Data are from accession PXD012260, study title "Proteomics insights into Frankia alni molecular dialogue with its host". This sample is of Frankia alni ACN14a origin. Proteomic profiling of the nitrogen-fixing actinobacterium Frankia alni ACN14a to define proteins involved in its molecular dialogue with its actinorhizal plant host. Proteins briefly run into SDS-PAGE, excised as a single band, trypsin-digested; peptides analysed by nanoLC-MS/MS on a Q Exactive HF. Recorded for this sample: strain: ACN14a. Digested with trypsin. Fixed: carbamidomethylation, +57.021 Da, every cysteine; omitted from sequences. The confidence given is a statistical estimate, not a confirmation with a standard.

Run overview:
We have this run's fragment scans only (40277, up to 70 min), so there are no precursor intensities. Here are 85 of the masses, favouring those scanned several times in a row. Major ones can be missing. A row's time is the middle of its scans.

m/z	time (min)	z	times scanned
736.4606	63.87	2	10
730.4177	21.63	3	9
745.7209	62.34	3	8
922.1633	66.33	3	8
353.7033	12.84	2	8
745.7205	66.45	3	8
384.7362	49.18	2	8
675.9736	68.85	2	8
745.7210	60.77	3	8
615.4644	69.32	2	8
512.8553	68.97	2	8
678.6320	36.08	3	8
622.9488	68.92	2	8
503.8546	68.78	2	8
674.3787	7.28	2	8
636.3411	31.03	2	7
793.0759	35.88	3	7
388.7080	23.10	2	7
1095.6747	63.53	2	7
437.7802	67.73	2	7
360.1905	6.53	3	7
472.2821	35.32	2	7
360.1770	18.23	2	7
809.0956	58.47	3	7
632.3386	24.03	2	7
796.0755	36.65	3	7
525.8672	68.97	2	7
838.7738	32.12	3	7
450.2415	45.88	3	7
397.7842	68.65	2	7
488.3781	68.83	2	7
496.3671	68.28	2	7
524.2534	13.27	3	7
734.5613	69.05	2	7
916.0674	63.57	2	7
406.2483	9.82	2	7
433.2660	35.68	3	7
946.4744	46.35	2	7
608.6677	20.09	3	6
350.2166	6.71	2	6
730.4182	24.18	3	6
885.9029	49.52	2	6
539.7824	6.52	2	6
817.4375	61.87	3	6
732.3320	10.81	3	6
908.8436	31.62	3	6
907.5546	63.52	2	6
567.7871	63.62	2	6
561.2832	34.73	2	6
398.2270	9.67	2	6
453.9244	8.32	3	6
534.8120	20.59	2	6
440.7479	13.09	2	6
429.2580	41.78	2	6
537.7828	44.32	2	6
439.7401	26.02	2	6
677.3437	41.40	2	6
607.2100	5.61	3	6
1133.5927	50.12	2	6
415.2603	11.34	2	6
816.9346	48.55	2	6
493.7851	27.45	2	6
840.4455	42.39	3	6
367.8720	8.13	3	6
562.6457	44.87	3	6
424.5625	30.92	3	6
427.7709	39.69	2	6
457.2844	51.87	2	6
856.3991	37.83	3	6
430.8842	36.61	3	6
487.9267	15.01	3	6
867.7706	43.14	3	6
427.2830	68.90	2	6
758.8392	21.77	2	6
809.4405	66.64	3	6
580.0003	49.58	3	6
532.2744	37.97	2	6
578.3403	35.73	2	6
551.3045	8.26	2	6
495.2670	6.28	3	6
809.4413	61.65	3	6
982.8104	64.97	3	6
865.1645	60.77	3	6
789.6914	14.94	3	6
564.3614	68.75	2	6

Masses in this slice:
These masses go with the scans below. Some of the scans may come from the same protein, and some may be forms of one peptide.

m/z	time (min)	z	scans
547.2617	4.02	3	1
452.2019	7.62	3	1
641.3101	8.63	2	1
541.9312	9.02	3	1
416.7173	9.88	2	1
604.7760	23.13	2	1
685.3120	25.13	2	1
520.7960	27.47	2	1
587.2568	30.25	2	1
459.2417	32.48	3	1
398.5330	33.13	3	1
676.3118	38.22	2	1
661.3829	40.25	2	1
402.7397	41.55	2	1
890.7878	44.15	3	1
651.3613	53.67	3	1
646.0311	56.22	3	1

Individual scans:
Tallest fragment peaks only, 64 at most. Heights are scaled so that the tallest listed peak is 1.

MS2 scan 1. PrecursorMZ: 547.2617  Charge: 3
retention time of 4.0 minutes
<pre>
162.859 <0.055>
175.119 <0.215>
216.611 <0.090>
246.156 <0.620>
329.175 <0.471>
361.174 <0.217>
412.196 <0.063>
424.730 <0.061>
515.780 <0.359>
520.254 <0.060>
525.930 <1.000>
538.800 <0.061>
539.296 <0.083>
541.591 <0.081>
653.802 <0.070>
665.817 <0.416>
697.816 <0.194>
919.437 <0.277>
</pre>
What each peak is:
175.119 y1
246.156 y2
361.174 y6 2+
919.437 b8
697.816 b12 2+
329.175 y6-CH4SO 2+
525.930 parent-CH4SO 3+
541.591 parent-NH3 3+
Leading candidate: LRGHENPDGM[Oxidation]RDAR (60%) / something else (40%)

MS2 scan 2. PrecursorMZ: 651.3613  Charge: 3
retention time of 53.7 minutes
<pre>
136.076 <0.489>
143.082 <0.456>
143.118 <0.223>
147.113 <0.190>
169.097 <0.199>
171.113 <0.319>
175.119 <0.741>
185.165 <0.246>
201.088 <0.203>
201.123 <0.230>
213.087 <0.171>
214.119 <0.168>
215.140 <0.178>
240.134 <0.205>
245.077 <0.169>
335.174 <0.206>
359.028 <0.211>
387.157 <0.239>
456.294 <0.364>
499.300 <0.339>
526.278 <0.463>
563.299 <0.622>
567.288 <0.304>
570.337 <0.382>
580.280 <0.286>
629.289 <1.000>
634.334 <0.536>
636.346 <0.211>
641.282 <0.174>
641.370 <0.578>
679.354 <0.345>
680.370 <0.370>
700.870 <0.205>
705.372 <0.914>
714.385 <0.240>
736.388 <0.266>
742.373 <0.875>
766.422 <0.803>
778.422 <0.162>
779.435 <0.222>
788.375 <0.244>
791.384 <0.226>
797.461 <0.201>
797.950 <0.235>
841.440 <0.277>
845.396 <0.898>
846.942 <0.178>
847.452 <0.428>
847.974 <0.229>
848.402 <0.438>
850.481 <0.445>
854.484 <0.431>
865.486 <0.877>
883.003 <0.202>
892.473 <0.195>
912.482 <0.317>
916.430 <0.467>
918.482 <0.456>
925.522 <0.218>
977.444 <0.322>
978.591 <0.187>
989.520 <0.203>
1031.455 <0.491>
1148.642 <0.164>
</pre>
What each peak is:
175.119 y1
563.299 y5
634.334 y6
705.372 y7
918.482 y10
989.520 y11
171.113 b2
779.435 b10
850.481 b11
1148.642 b15
499.300 y5-CH4SO
570.337 y6-CH4SO
641.370 y7-CH4SO
797.461 y9-CH4SO
854.484 y10-CH4SO
925.522 y11-CH4SO
143.118 a2
214.119 internal AAA
240.134 internal PAA
Leading candidate: IGIPAAAGAGALAGGVAAGM[Oxidation]ALR (90%)

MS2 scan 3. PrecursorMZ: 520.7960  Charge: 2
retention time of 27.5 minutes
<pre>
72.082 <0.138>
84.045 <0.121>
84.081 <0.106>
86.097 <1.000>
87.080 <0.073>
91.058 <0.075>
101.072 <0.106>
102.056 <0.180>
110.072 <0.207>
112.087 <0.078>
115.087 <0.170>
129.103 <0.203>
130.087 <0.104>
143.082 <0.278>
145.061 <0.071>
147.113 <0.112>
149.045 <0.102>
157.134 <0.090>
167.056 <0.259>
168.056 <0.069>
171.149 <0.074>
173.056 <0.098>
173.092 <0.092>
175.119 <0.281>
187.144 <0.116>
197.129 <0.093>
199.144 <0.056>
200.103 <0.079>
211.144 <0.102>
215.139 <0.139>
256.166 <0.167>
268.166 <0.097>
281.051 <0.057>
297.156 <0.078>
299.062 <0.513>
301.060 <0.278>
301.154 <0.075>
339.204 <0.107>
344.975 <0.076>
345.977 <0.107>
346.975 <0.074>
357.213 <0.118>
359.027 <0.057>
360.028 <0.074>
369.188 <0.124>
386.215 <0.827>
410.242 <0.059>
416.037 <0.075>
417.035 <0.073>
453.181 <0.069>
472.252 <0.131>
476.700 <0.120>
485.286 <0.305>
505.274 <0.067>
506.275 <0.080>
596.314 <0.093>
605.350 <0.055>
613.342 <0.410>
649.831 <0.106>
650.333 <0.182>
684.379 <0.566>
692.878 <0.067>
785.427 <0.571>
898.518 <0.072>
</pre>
What each peak is:
175.119 y1
386.215 y4
485.286 y5
613.342 y6
684.379 y7
785.427 y8
898.518 y9
143.082 b2
256.166 b3
357.213 b4
369.188 y4-NH3
596.314 y6-NH3
339.204 b4-H2O
410.242 b5-H2O
115.087 a2
173.092 internal TA
187.144 internal LT-CO
197.129 internal VP
200.103 internal AQ
215.139 internal LT
301.154 internal TAQ
72.082 immonium V
84.045 immonium Q-NH3
86.097 immonium L/I
101.072 immonium Q
112.087 immonium R-NH3
Leading candidate: AALTAQVPGGR (99%)

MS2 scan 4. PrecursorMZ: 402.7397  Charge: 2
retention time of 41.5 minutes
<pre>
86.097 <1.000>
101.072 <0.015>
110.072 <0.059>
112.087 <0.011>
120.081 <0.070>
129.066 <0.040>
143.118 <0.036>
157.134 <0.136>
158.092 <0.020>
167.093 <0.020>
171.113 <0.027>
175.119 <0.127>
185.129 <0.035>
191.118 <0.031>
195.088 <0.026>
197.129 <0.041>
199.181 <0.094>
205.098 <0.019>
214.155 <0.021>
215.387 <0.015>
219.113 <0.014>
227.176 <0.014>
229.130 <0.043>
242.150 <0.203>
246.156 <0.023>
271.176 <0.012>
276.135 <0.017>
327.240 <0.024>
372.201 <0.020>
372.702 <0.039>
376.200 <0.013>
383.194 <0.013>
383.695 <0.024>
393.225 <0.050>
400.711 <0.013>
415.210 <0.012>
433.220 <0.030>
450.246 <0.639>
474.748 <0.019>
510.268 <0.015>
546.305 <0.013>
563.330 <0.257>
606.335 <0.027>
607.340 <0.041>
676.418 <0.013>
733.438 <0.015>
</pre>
What each peak is:
175.119 y1
246.156 y2
393.225 y3
450.246 y4
563.330 y5
676.418 y6
733.438 y7
129.066 b2
242.150 b3
158.092 y1-NH3
229.130 y2-NH3
376.200 y3-NH3
433.220 y4-NH3
546.305 y5-NH3
101.072 a2
214.155 a3
143.118 internal GL-CO
171.113 internal GL
191.118 internal FA-CO
199.181 internal LI-CO
205.098 internal GF
219.113 internal FA
227.176 internal LI
276.135 internal GFA
86.097 immonium L/I
112.087 immonium R-NH3
120.081 immonium F
Leading candidate: AGLIGFAR (99%)

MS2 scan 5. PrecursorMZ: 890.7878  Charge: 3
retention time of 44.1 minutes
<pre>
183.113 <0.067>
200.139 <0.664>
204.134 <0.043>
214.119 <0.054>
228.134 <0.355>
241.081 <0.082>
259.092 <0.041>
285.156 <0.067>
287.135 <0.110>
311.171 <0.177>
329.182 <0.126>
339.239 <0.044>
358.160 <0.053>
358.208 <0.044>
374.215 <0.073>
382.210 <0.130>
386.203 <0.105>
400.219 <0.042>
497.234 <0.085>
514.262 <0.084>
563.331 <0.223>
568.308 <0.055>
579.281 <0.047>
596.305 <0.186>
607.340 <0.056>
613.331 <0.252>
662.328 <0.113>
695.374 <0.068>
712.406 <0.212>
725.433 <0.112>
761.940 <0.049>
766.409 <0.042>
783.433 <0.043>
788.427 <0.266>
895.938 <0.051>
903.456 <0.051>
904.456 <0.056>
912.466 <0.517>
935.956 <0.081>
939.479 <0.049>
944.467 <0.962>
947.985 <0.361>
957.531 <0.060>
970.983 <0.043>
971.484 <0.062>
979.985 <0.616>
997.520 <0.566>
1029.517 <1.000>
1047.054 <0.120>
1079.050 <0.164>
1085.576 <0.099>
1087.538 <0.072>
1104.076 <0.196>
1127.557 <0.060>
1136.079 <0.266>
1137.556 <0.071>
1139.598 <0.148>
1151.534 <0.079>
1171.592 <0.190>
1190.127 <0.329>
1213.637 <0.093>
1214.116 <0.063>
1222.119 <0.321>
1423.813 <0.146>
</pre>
What each peak is:
374.215 y3
788.427 y7
903.456 y8
1151.534 y10
895.938 y16 2+
944.467 y17 2+
979.985 y18 2+
1029.517 y19 2+
1079.050 y20 2+
1136.079 y21 2+
1171.592 y22 2+
1222.119 y23 2+
228.134 b2
329.182 b3
400.219 b4
514.262 b5
613.331 b6
712.406 b7
783.433 b8
386.203 y7-NH3 2+
1087.538 y10-CH4SO
912.466 y17-CH4SO 2+
935.956 y17-NH3 2+
947.985 y18-CH4SO 2+
970.983 y18-H2O 2+
997.520 y19-CH4SO 2+
1047.054 y20-CH4SO 2+
1104.076 y21-CH4SO 2+
1127.557 y21-NH3 2+
1139.598 y22-CH4SO 2+
311.171 b3-H2O
382.210 b4-H2O
497.234 b5-NH3
596.305 b6-NH3
695.374 b7-NH3
766.409 b8-NH3
200.139 a2
214.119 internal NV
285.156 internal ANV
287.135 internal TAN
904.456 y8 isotope
971.484 y18-H2O 2+ isotope
Leading candidate: NITANVVAPGPIRTDM[Oxidation]TDALTEAQR (99%)

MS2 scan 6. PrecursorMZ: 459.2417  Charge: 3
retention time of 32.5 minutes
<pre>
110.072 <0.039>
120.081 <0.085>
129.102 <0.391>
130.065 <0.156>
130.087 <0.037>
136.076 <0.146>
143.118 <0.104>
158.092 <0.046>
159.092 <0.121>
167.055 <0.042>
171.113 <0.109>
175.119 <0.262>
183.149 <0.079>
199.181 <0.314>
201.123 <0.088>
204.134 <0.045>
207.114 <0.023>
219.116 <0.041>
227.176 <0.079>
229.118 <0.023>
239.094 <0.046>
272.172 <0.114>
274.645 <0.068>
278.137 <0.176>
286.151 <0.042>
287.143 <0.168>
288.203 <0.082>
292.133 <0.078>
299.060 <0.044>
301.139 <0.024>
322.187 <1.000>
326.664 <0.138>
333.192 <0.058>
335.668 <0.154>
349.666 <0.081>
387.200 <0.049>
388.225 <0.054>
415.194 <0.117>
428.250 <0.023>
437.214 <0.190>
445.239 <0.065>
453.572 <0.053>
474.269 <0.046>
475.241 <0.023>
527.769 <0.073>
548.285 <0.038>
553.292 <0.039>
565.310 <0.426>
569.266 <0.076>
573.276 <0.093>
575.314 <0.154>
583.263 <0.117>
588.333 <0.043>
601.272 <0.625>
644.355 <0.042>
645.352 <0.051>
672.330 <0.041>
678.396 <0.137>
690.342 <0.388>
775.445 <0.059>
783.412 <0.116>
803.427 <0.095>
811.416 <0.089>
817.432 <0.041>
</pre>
What each peak is:
175.119 y1
322.187 y2
437.214 y3
565.310 y4
678.396 y5
775.445 y6
388.225 y6 2+
286.151 b2
415.194 b3
601.272 b4
301.139 b4 2+
349.666 b5 2+
811.416 b6
527.769 b8 2+
158.092 y1-NH3
548.285 y4-NH3
274.645 y4-NH3 2+
583.263 b4-H2O
292.133 b4-H2O 2+
387.200 a3
573.276 a4
783.412 a6
120.081 immonium F
159.092 immonium W
Leading candidate: EREWPIKDFR (99%)

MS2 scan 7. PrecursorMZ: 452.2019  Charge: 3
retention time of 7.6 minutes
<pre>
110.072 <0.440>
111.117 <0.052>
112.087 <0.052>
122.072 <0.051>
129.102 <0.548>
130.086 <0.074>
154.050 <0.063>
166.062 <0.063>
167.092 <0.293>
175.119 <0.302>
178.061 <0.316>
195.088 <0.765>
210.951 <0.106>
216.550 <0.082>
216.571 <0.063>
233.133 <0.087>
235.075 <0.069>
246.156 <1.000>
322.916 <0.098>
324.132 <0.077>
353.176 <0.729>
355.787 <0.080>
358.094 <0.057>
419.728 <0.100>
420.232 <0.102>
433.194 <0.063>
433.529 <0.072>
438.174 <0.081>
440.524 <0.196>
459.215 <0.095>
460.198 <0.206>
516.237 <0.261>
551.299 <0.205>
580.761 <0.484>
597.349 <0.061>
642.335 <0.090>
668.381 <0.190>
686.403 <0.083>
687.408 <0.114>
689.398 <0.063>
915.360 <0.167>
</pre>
What each peak is:
175.119 y1
246.156 y2
353.176 y6 2+
459.215 y8 2+
516.237 y9 2+
580.761 y10 2+
433.194 y11 3+
195.088 b2
324.132 b3
438.174 b4
167.092 a2
460.198 internal DGMR
110.072 immonium H
112.087 immonium R-NH3
433.529 y11 3+ isotope
Leading candidate: GHENPDGMRDAR (99%)

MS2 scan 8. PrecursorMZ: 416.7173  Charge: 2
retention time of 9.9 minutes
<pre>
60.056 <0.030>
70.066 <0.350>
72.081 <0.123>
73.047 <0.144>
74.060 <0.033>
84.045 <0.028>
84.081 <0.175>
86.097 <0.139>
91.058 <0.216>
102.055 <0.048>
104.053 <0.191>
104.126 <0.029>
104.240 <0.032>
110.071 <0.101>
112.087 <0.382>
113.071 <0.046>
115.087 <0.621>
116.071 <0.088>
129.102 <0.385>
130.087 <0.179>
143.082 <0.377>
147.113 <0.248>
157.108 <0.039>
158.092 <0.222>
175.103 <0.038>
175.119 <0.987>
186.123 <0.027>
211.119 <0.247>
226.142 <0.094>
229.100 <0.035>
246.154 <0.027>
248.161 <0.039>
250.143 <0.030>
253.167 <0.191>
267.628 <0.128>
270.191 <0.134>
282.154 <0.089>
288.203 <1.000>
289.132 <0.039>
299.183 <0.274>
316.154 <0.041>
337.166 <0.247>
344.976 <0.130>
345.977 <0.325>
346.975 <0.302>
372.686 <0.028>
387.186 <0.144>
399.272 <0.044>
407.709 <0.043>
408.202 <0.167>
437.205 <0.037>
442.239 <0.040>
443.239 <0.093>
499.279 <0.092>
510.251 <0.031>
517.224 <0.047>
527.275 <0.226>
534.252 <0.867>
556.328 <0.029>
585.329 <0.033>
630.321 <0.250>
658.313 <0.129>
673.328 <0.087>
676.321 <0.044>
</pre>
What each peak is:
175.119 y1
437.205 y3
534.252 y4
267.628 y4 2+
143.082 b2
299.183 b3
527.275 b5
658.313 b6
157.108 y1-H2O
158.092 y1-NH3
289.132 y2-NH3
517.224 y4-NH3
673.328 y5-NH3
337.166 y5-NH3 2+
372.686 y6-NH3 2+
282.154 b3-NH3
510.251 b5-NH3
115.087 a2
499.279 a5
630.321 a6
407.709 parent-H2O 2+
408.202 parent-NH3 2+
229.100 internal PM
70.066 immonium P
104.053 immonium M
112.087 immonium R-NH3
Leading candidate: AARPMMR (98%)

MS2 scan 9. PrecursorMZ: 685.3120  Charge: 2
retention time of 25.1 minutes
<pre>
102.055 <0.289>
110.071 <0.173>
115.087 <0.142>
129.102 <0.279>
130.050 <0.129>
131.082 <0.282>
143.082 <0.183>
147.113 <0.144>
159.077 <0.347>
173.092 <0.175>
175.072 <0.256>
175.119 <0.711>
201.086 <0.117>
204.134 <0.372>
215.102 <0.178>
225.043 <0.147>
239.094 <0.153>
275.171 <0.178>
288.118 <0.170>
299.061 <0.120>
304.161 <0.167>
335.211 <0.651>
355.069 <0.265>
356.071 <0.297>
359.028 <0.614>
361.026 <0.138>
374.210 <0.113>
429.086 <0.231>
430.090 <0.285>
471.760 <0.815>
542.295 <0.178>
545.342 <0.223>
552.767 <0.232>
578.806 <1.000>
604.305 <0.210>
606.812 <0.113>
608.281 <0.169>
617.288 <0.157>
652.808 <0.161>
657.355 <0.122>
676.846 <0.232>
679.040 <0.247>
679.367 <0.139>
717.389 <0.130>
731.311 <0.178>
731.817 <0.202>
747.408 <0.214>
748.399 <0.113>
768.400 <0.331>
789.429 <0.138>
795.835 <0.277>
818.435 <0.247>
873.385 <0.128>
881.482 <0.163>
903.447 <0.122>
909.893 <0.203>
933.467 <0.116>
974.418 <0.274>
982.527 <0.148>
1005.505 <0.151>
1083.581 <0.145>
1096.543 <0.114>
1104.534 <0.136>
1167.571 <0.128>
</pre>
What each peak is:
175.119 y1
374.210 y3
604.305 y5
717.389 y6
903.447 y8
102.055 immonium E
Leading candidate: TDM[Oxidation]TDALTEAQR as its M+2 isotope (75%) / something else (25%)

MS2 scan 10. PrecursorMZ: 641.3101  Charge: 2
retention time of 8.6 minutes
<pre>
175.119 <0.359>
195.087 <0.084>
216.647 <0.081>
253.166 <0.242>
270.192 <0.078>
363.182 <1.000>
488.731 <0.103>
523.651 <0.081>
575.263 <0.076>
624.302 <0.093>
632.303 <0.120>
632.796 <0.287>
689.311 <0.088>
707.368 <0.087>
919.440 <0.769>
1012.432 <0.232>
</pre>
What each peak is:
175.119 y1
363.182 y3
575.263 y5
689.311 y6
1012.432 y9
270.192 b2
707.368 b6
919.440 b8
488.731 b9 2+
253.166 b2-NH3
632.303 parent-H2O 2+
632.796 parent-NH3 2+
195.087 internal GH
Leading candidate: LRGHENPDGMR (99%)

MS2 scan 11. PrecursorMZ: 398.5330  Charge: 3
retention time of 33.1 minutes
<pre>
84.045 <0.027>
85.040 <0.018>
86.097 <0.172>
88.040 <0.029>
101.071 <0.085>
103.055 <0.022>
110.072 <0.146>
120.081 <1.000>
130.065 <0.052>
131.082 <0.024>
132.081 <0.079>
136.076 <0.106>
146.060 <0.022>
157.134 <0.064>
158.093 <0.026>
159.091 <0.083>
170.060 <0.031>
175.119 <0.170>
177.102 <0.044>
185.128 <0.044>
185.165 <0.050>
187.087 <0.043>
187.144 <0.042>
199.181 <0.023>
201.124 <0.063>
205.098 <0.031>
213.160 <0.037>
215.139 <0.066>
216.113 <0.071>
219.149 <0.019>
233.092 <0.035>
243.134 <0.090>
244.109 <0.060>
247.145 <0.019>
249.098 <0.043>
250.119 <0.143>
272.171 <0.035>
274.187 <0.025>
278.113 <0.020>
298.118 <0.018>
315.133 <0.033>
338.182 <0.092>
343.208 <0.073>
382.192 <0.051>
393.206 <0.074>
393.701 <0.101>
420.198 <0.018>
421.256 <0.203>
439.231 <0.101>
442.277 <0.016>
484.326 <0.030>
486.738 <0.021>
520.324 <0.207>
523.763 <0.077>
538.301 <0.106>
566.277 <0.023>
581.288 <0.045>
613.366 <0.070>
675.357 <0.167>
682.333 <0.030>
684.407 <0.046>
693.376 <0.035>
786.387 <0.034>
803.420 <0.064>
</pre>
What each peak is:
175.119 y1
338.182 y2
439.231 y3
538.301 y4
675.357 y5
803.420 y6
523.763 y8 2+
205.098 b2
158.093 y1-NH3
786.387 y6-NH3
393.206 y6-H2O 2+
393.701 y6-NH3 2+
486.738 y7-NH3 2+
187.087 b2-H2O
420.198 b7-NH3 2+
177.102 a2
201.124 internal VT
216.113 internal GW-CO
244.109 internal GW
84.045 immonium Q-NH3
101.071 immonium Q
110.072 immonium H
120.081 immonium F
136.076 immonium Y
159.091 immonium W
Leading candidate: FGWQHVTYR (99%)

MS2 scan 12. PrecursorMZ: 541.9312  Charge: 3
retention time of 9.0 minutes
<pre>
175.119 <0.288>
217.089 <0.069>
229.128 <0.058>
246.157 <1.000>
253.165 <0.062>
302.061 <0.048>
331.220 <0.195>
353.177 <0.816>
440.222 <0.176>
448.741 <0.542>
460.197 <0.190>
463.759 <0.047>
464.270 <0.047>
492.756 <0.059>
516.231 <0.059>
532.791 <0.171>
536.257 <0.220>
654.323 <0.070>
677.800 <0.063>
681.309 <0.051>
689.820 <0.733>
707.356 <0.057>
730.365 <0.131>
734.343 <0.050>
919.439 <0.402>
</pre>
Against scan 7, this peptide measures about 269.19 Da heavier. Shared peaks include scan 7's y1, y2, y6 2+ and y9 2+. Shifted by that mass: that scan's b2 to 464.270 (b4 here), b4 to 707.356 (b6 here).
What each peak is:
175.119 y1
246.157 y2
353.177 y6 2+
516.231 y9 2+
677.800 y12 2+
464.270 b4
707.356 b6
919.439 b8
689.820 b12 2+
229.128 y2-NH3
253.165 b2-NH3
681.309 b12-NH3 2+
536.257 parent-NH3 3+
460.197 internal DGMR
Leading candidate: LRGHENPDGMRDAR (99%)

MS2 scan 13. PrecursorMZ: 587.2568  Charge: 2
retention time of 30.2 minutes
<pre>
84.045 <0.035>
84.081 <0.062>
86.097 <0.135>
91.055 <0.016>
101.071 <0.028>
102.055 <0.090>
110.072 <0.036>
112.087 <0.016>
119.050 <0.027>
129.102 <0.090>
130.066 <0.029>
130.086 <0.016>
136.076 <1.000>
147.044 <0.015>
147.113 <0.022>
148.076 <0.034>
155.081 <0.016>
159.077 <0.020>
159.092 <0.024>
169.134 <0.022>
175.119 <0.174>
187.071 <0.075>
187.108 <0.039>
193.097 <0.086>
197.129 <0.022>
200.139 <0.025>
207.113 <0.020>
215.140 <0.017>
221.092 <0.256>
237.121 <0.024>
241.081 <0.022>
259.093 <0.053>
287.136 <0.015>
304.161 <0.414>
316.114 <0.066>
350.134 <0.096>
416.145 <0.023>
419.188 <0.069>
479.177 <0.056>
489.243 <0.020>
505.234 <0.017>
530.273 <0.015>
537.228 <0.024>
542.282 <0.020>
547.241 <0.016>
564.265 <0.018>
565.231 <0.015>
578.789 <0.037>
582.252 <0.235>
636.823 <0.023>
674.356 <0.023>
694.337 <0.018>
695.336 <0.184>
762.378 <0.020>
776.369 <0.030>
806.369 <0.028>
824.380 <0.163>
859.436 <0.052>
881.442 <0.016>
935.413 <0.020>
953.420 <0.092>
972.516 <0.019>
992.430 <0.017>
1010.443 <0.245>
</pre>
What each peak is:
175.119 y1
304.161 y2
419.188 y3
582.252 y4
695.336 y5
824.380 y6
953.420 y7
1010.443 y8
221.092 b2
350.134 b3
479.177 b4
287.136 y2-NH3
806.369 y6-H2O
935.413 y7-H2O
992.430 y8-H2O
193.097 a2
159.077 internal GE-CO
187.071 internal GE
241.081 internal EE-H2O
259.093 internal EE
316.114 internal GEE
84.045 immonium E-H2O
86.097 immonium L/I
102.055 immonium E
112.087 immonium R-NH3
136.076 immonium Y
Leading candidate: YGEEIYDER (99%)

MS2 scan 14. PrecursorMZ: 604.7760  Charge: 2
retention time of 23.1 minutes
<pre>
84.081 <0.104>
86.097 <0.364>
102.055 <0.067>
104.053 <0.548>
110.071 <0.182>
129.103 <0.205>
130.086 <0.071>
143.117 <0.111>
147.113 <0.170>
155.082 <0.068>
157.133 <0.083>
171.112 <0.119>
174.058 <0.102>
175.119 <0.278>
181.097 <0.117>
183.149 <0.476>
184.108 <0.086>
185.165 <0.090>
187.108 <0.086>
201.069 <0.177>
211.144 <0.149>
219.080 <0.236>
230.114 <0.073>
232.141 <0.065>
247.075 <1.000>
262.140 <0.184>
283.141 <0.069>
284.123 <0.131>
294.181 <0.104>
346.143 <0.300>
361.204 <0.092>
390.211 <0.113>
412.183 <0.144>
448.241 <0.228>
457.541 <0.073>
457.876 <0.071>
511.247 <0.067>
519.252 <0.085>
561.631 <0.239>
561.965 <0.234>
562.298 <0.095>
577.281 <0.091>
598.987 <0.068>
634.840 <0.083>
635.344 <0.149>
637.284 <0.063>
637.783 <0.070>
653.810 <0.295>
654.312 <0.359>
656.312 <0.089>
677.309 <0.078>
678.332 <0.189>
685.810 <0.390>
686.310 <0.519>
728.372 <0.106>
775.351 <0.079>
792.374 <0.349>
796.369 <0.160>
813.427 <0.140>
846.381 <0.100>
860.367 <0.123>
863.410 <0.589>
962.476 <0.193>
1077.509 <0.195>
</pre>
What each peak is:
147.113 y1
262.140 y2
361.204 y3
448.241 y4
577.281 y5
678.332 y6
792.374 y7
863.410 y8
962.476 y9
1077.509 y10
247.075 b2
346.143 b3
129.103 y1-H2O
130.086 y1-NH3
775.351 y7-NH3
846.381 y8-NH3
219.080 a2
84.081 immonium K-NH3
102.055 immonium E
104.053 immonium M
Leading candidate: MDVANTESVDK (99%)

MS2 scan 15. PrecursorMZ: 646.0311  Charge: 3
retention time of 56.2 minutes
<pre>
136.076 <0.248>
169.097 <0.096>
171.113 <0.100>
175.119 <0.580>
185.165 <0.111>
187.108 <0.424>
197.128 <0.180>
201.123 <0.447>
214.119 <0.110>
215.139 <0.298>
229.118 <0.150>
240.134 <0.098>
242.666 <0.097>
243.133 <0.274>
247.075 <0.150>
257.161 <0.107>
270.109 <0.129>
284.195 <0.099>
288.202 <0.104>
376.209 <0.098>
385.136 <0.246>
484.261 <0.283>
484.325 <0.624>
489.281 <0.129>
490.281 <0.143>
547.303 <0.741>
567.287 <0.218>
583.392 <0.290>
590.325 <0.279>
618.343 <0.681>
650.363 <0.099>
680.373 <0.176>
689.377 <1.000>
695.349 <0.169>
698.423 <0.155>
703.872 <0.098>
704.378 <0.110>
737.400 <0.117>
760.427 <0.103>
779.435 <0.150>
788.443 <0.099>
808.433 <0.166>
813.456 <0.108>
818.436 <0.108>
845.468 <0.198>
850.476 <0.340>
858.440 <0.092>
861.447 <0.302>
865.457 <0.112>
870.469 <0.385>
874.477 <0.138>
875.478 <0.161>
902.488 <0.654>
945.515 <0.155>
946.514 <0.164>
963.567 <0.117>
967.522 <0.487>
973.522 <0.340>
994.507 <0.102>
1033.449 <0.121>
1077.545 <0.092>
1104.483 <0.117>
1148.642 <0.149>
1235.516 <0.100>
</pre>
Compared with scan 2, the neutral mass is about 15.99 Da lighter. The peaks in common include scan 2's b2, b10, b11, b15 and y1. Moved by the same mass: scan 2's y5 to 547.303, y6 to 618.343, y7 to 689.377, y10 to 902.488, y11 to 973.522.
What each peak is:
175.119 y1
288.202 y2
490.281 y4
547.303 y5
618.343 y6
689.377 y7
788.443 y8
845.468 y9
902.488 y10
973.522 y11
171.113 b2
284.195 b3
779.435 b10
850.476 b11
963.567 b12
1148.642 b15
818.436 y20-NH3 2+
214.119 internal AAA
240.134 internal PAA
Leading candidate: IGIPAAAGAGALAGGVAAGMALR (99%)
Looks chimeric with: ELLSSYEFPGDDVPVIR (3+), giving b2 243.133, y4 484.325, y5 583.392, y6 698.423, y8 870.469, y9 967.522

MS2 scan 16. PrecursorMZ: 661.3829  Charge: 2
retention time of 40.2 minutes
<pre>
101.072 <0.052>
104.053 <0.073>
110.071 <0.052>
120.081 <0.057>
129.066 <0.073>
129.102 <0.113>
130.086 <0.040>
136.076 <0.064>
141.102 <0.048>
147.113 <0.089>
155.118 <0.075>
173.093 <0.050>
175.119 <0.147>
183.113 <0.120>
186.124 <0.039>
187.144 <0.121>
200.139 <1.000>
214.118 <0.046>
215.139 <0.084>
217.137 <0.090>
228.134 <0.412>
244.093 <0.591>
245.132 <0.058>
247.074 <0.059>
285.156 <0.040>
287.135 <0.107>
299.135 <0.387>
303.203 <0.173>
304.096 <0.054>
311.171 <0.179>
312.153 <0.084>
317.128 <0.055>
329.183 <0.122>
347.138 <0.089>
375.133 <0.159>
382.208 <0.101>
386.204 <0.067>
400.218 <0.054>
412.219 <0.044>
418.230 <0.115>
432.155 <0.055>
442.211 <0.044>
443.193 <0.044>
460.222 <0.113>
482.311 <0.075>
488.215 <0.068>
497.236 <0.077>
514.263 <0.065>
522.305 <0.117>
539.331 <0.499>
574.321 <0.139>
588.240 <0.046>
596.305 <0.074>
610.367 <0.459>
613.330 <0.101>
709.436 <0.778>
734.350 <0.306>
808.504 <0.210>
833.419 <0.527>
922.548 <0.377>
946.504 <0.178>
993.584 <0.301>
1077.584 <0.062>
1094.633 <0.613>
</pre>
Compared with scan 5, the neutral mass is about 1348.59 Da lighter. The peaks in common include that scan's b2, b3, b4, b5 and b6.
What each peak is:
175.119 y1
539.331 y5
610.367 y6
709.436 y7
808.504 y8
922.548 y9
993.584 y10
1094.633 y11
228.134 b2
329.183 b3
400.218 b4
514.263 b5
613.330 b6
522.305 y5-NH3
311.171 b3-H2O
312.153 b3-NH3
382.208 b4-H2O
497.236 b5-NH3
596.305 b6-NH3
200.139 a2
173.093 internal TA
186.124 internal NV-CO
187.144 internal IT-CO
214.118 internal NV
215.139 internal IT
285.156 internal ANV
287.135 internal TAN
386.204 internal TANV
Leading candidate: NITANVVAPGPIR (99%)
Looks chimeric with: AGDMIVCGVDGVK (2+), giving b2 129.066, y1 147.113, b3 244.093, y3 303.203, b4 375.133, y4 418.230, b5 488.215, y6 574.321, y7 734.350, y8 833.419, y9 946.504

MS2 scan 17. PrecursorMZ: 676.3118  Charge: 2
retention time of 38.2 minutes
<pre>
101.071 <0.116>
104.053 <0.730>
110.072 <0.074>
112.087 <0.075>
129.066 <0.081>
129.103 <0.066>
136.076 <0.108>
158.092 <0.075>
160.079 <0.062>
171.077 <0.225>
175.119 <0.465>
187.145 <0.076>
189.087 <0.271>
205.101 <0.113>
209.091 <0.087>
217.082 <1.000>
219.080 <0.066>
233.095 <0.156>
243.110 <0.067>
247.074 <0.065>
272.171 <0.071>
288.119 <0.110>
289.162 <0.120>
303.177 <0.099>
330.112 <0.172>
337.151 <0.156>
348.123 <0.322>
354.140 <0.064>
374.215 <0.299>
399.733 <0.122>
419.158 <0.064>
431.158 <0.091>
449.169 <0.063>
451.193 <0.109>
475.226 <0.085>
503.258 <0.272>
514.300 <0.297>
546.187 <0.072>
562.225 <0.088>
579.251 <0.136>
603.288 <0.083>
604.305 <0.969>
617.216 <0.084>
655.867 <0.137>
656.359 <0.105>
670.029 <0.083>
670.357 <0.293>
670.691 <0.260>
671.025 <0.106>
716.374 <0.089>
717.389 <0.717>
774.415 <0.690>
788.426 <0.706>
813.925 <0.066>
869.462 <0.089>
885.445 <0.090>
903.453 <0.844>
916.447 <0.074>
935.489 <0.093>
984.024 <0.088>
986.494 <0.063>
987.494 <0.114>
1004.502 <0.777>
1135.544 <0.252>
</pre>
Compared with scan 5, the neutral mass is about 1318.73 Da lighter. Shared peaks include that scan's y3, y7 and y8.
What each peak is:
175.119 y1
303.177 y2
374.215 y3
503.258 y4
604.305 y5
717.389 y6
788.426 y7
903.453 y8
1004.502 y9
1135.544 y10
217.082 b2
348.123 b3
449.169 b4
158.092 y1-NH3
885.445 y8-H2O
986.494 y9-H2O
330.112 b3-H2O
431.158 b4-H2O
546.187 b5-H2O
189.087 a2
205.101 internal MT-CO
219.080 internal DM-CO
233.095 internal MT
247.074 internal DM
288.119 internal TDA
419.158 internal MTDA
101.071 immonium Q
104.053 immonium M
112.087 immonium R-NH3
Leading candidate: TDMTDALTEAQR (99%)

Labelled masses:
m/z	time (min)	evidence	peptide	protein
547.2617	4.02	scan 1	LRGHENPDGM[Oxidation]RDAR (uncertain)	serB, if the peptide is right
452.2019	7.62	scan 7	GHENPDGMRDAR	serB
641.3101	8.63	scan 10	LRGHENPDGMR	serB
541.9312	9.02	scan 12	LRGHENPDGMRDAR	serB
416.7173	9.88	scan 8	AARPMMR	fabG
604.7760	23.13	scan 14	MDVANTESVDK	fabG
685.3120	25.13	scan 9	TDM[Oxidation]TDALTEAQR as its M+2 isotope (uncertain)	fabG, if the peptide is right
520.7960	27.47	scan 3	AALTAQVPGGR	fabG
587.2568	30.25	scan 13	YGEEIYDER	serB
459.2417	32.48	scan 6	EREWPIKDFR	serB
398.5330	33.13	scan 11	FGWQHVTYR	serB
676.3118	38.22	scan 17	TDMTDALTEAQR	fabG
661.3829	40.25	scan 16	NITANVVAPGPIR	fabG
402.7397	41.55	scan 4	AGLIGFAR	fabG
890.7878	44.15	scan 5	NITANVVAPGPIRTDM[Oxidation]TDALTEAQR	fabG
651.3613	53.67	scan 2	IGIPAAAGAGALAGGVAAGM[Oxidation]ALR	serB
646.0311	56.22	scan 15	IGIPAAAGAGALAGGVAAGMALR	serB

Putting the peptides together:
- Scans 2, 6, 7, 10, 11, 12, 13 and 15: 7 peptides of Phosphoserine phosphatase (serB, Q0RS21). These scans cover residues 54-76, 94-102, 226-235 and 243-265 of its 271 residues. Scan 1 may belong here too.
- Scans 3, 4, 5, 8, 14, 16 and 17: 7 peptides of 3-oxoacyl-[acyl-carrier-protein] reductase (fabG, Q0RH73). These scans cover residues 51-61, 114-120, 149-156 and 166-201 of its 238 residues. Scan 9 may belong here too.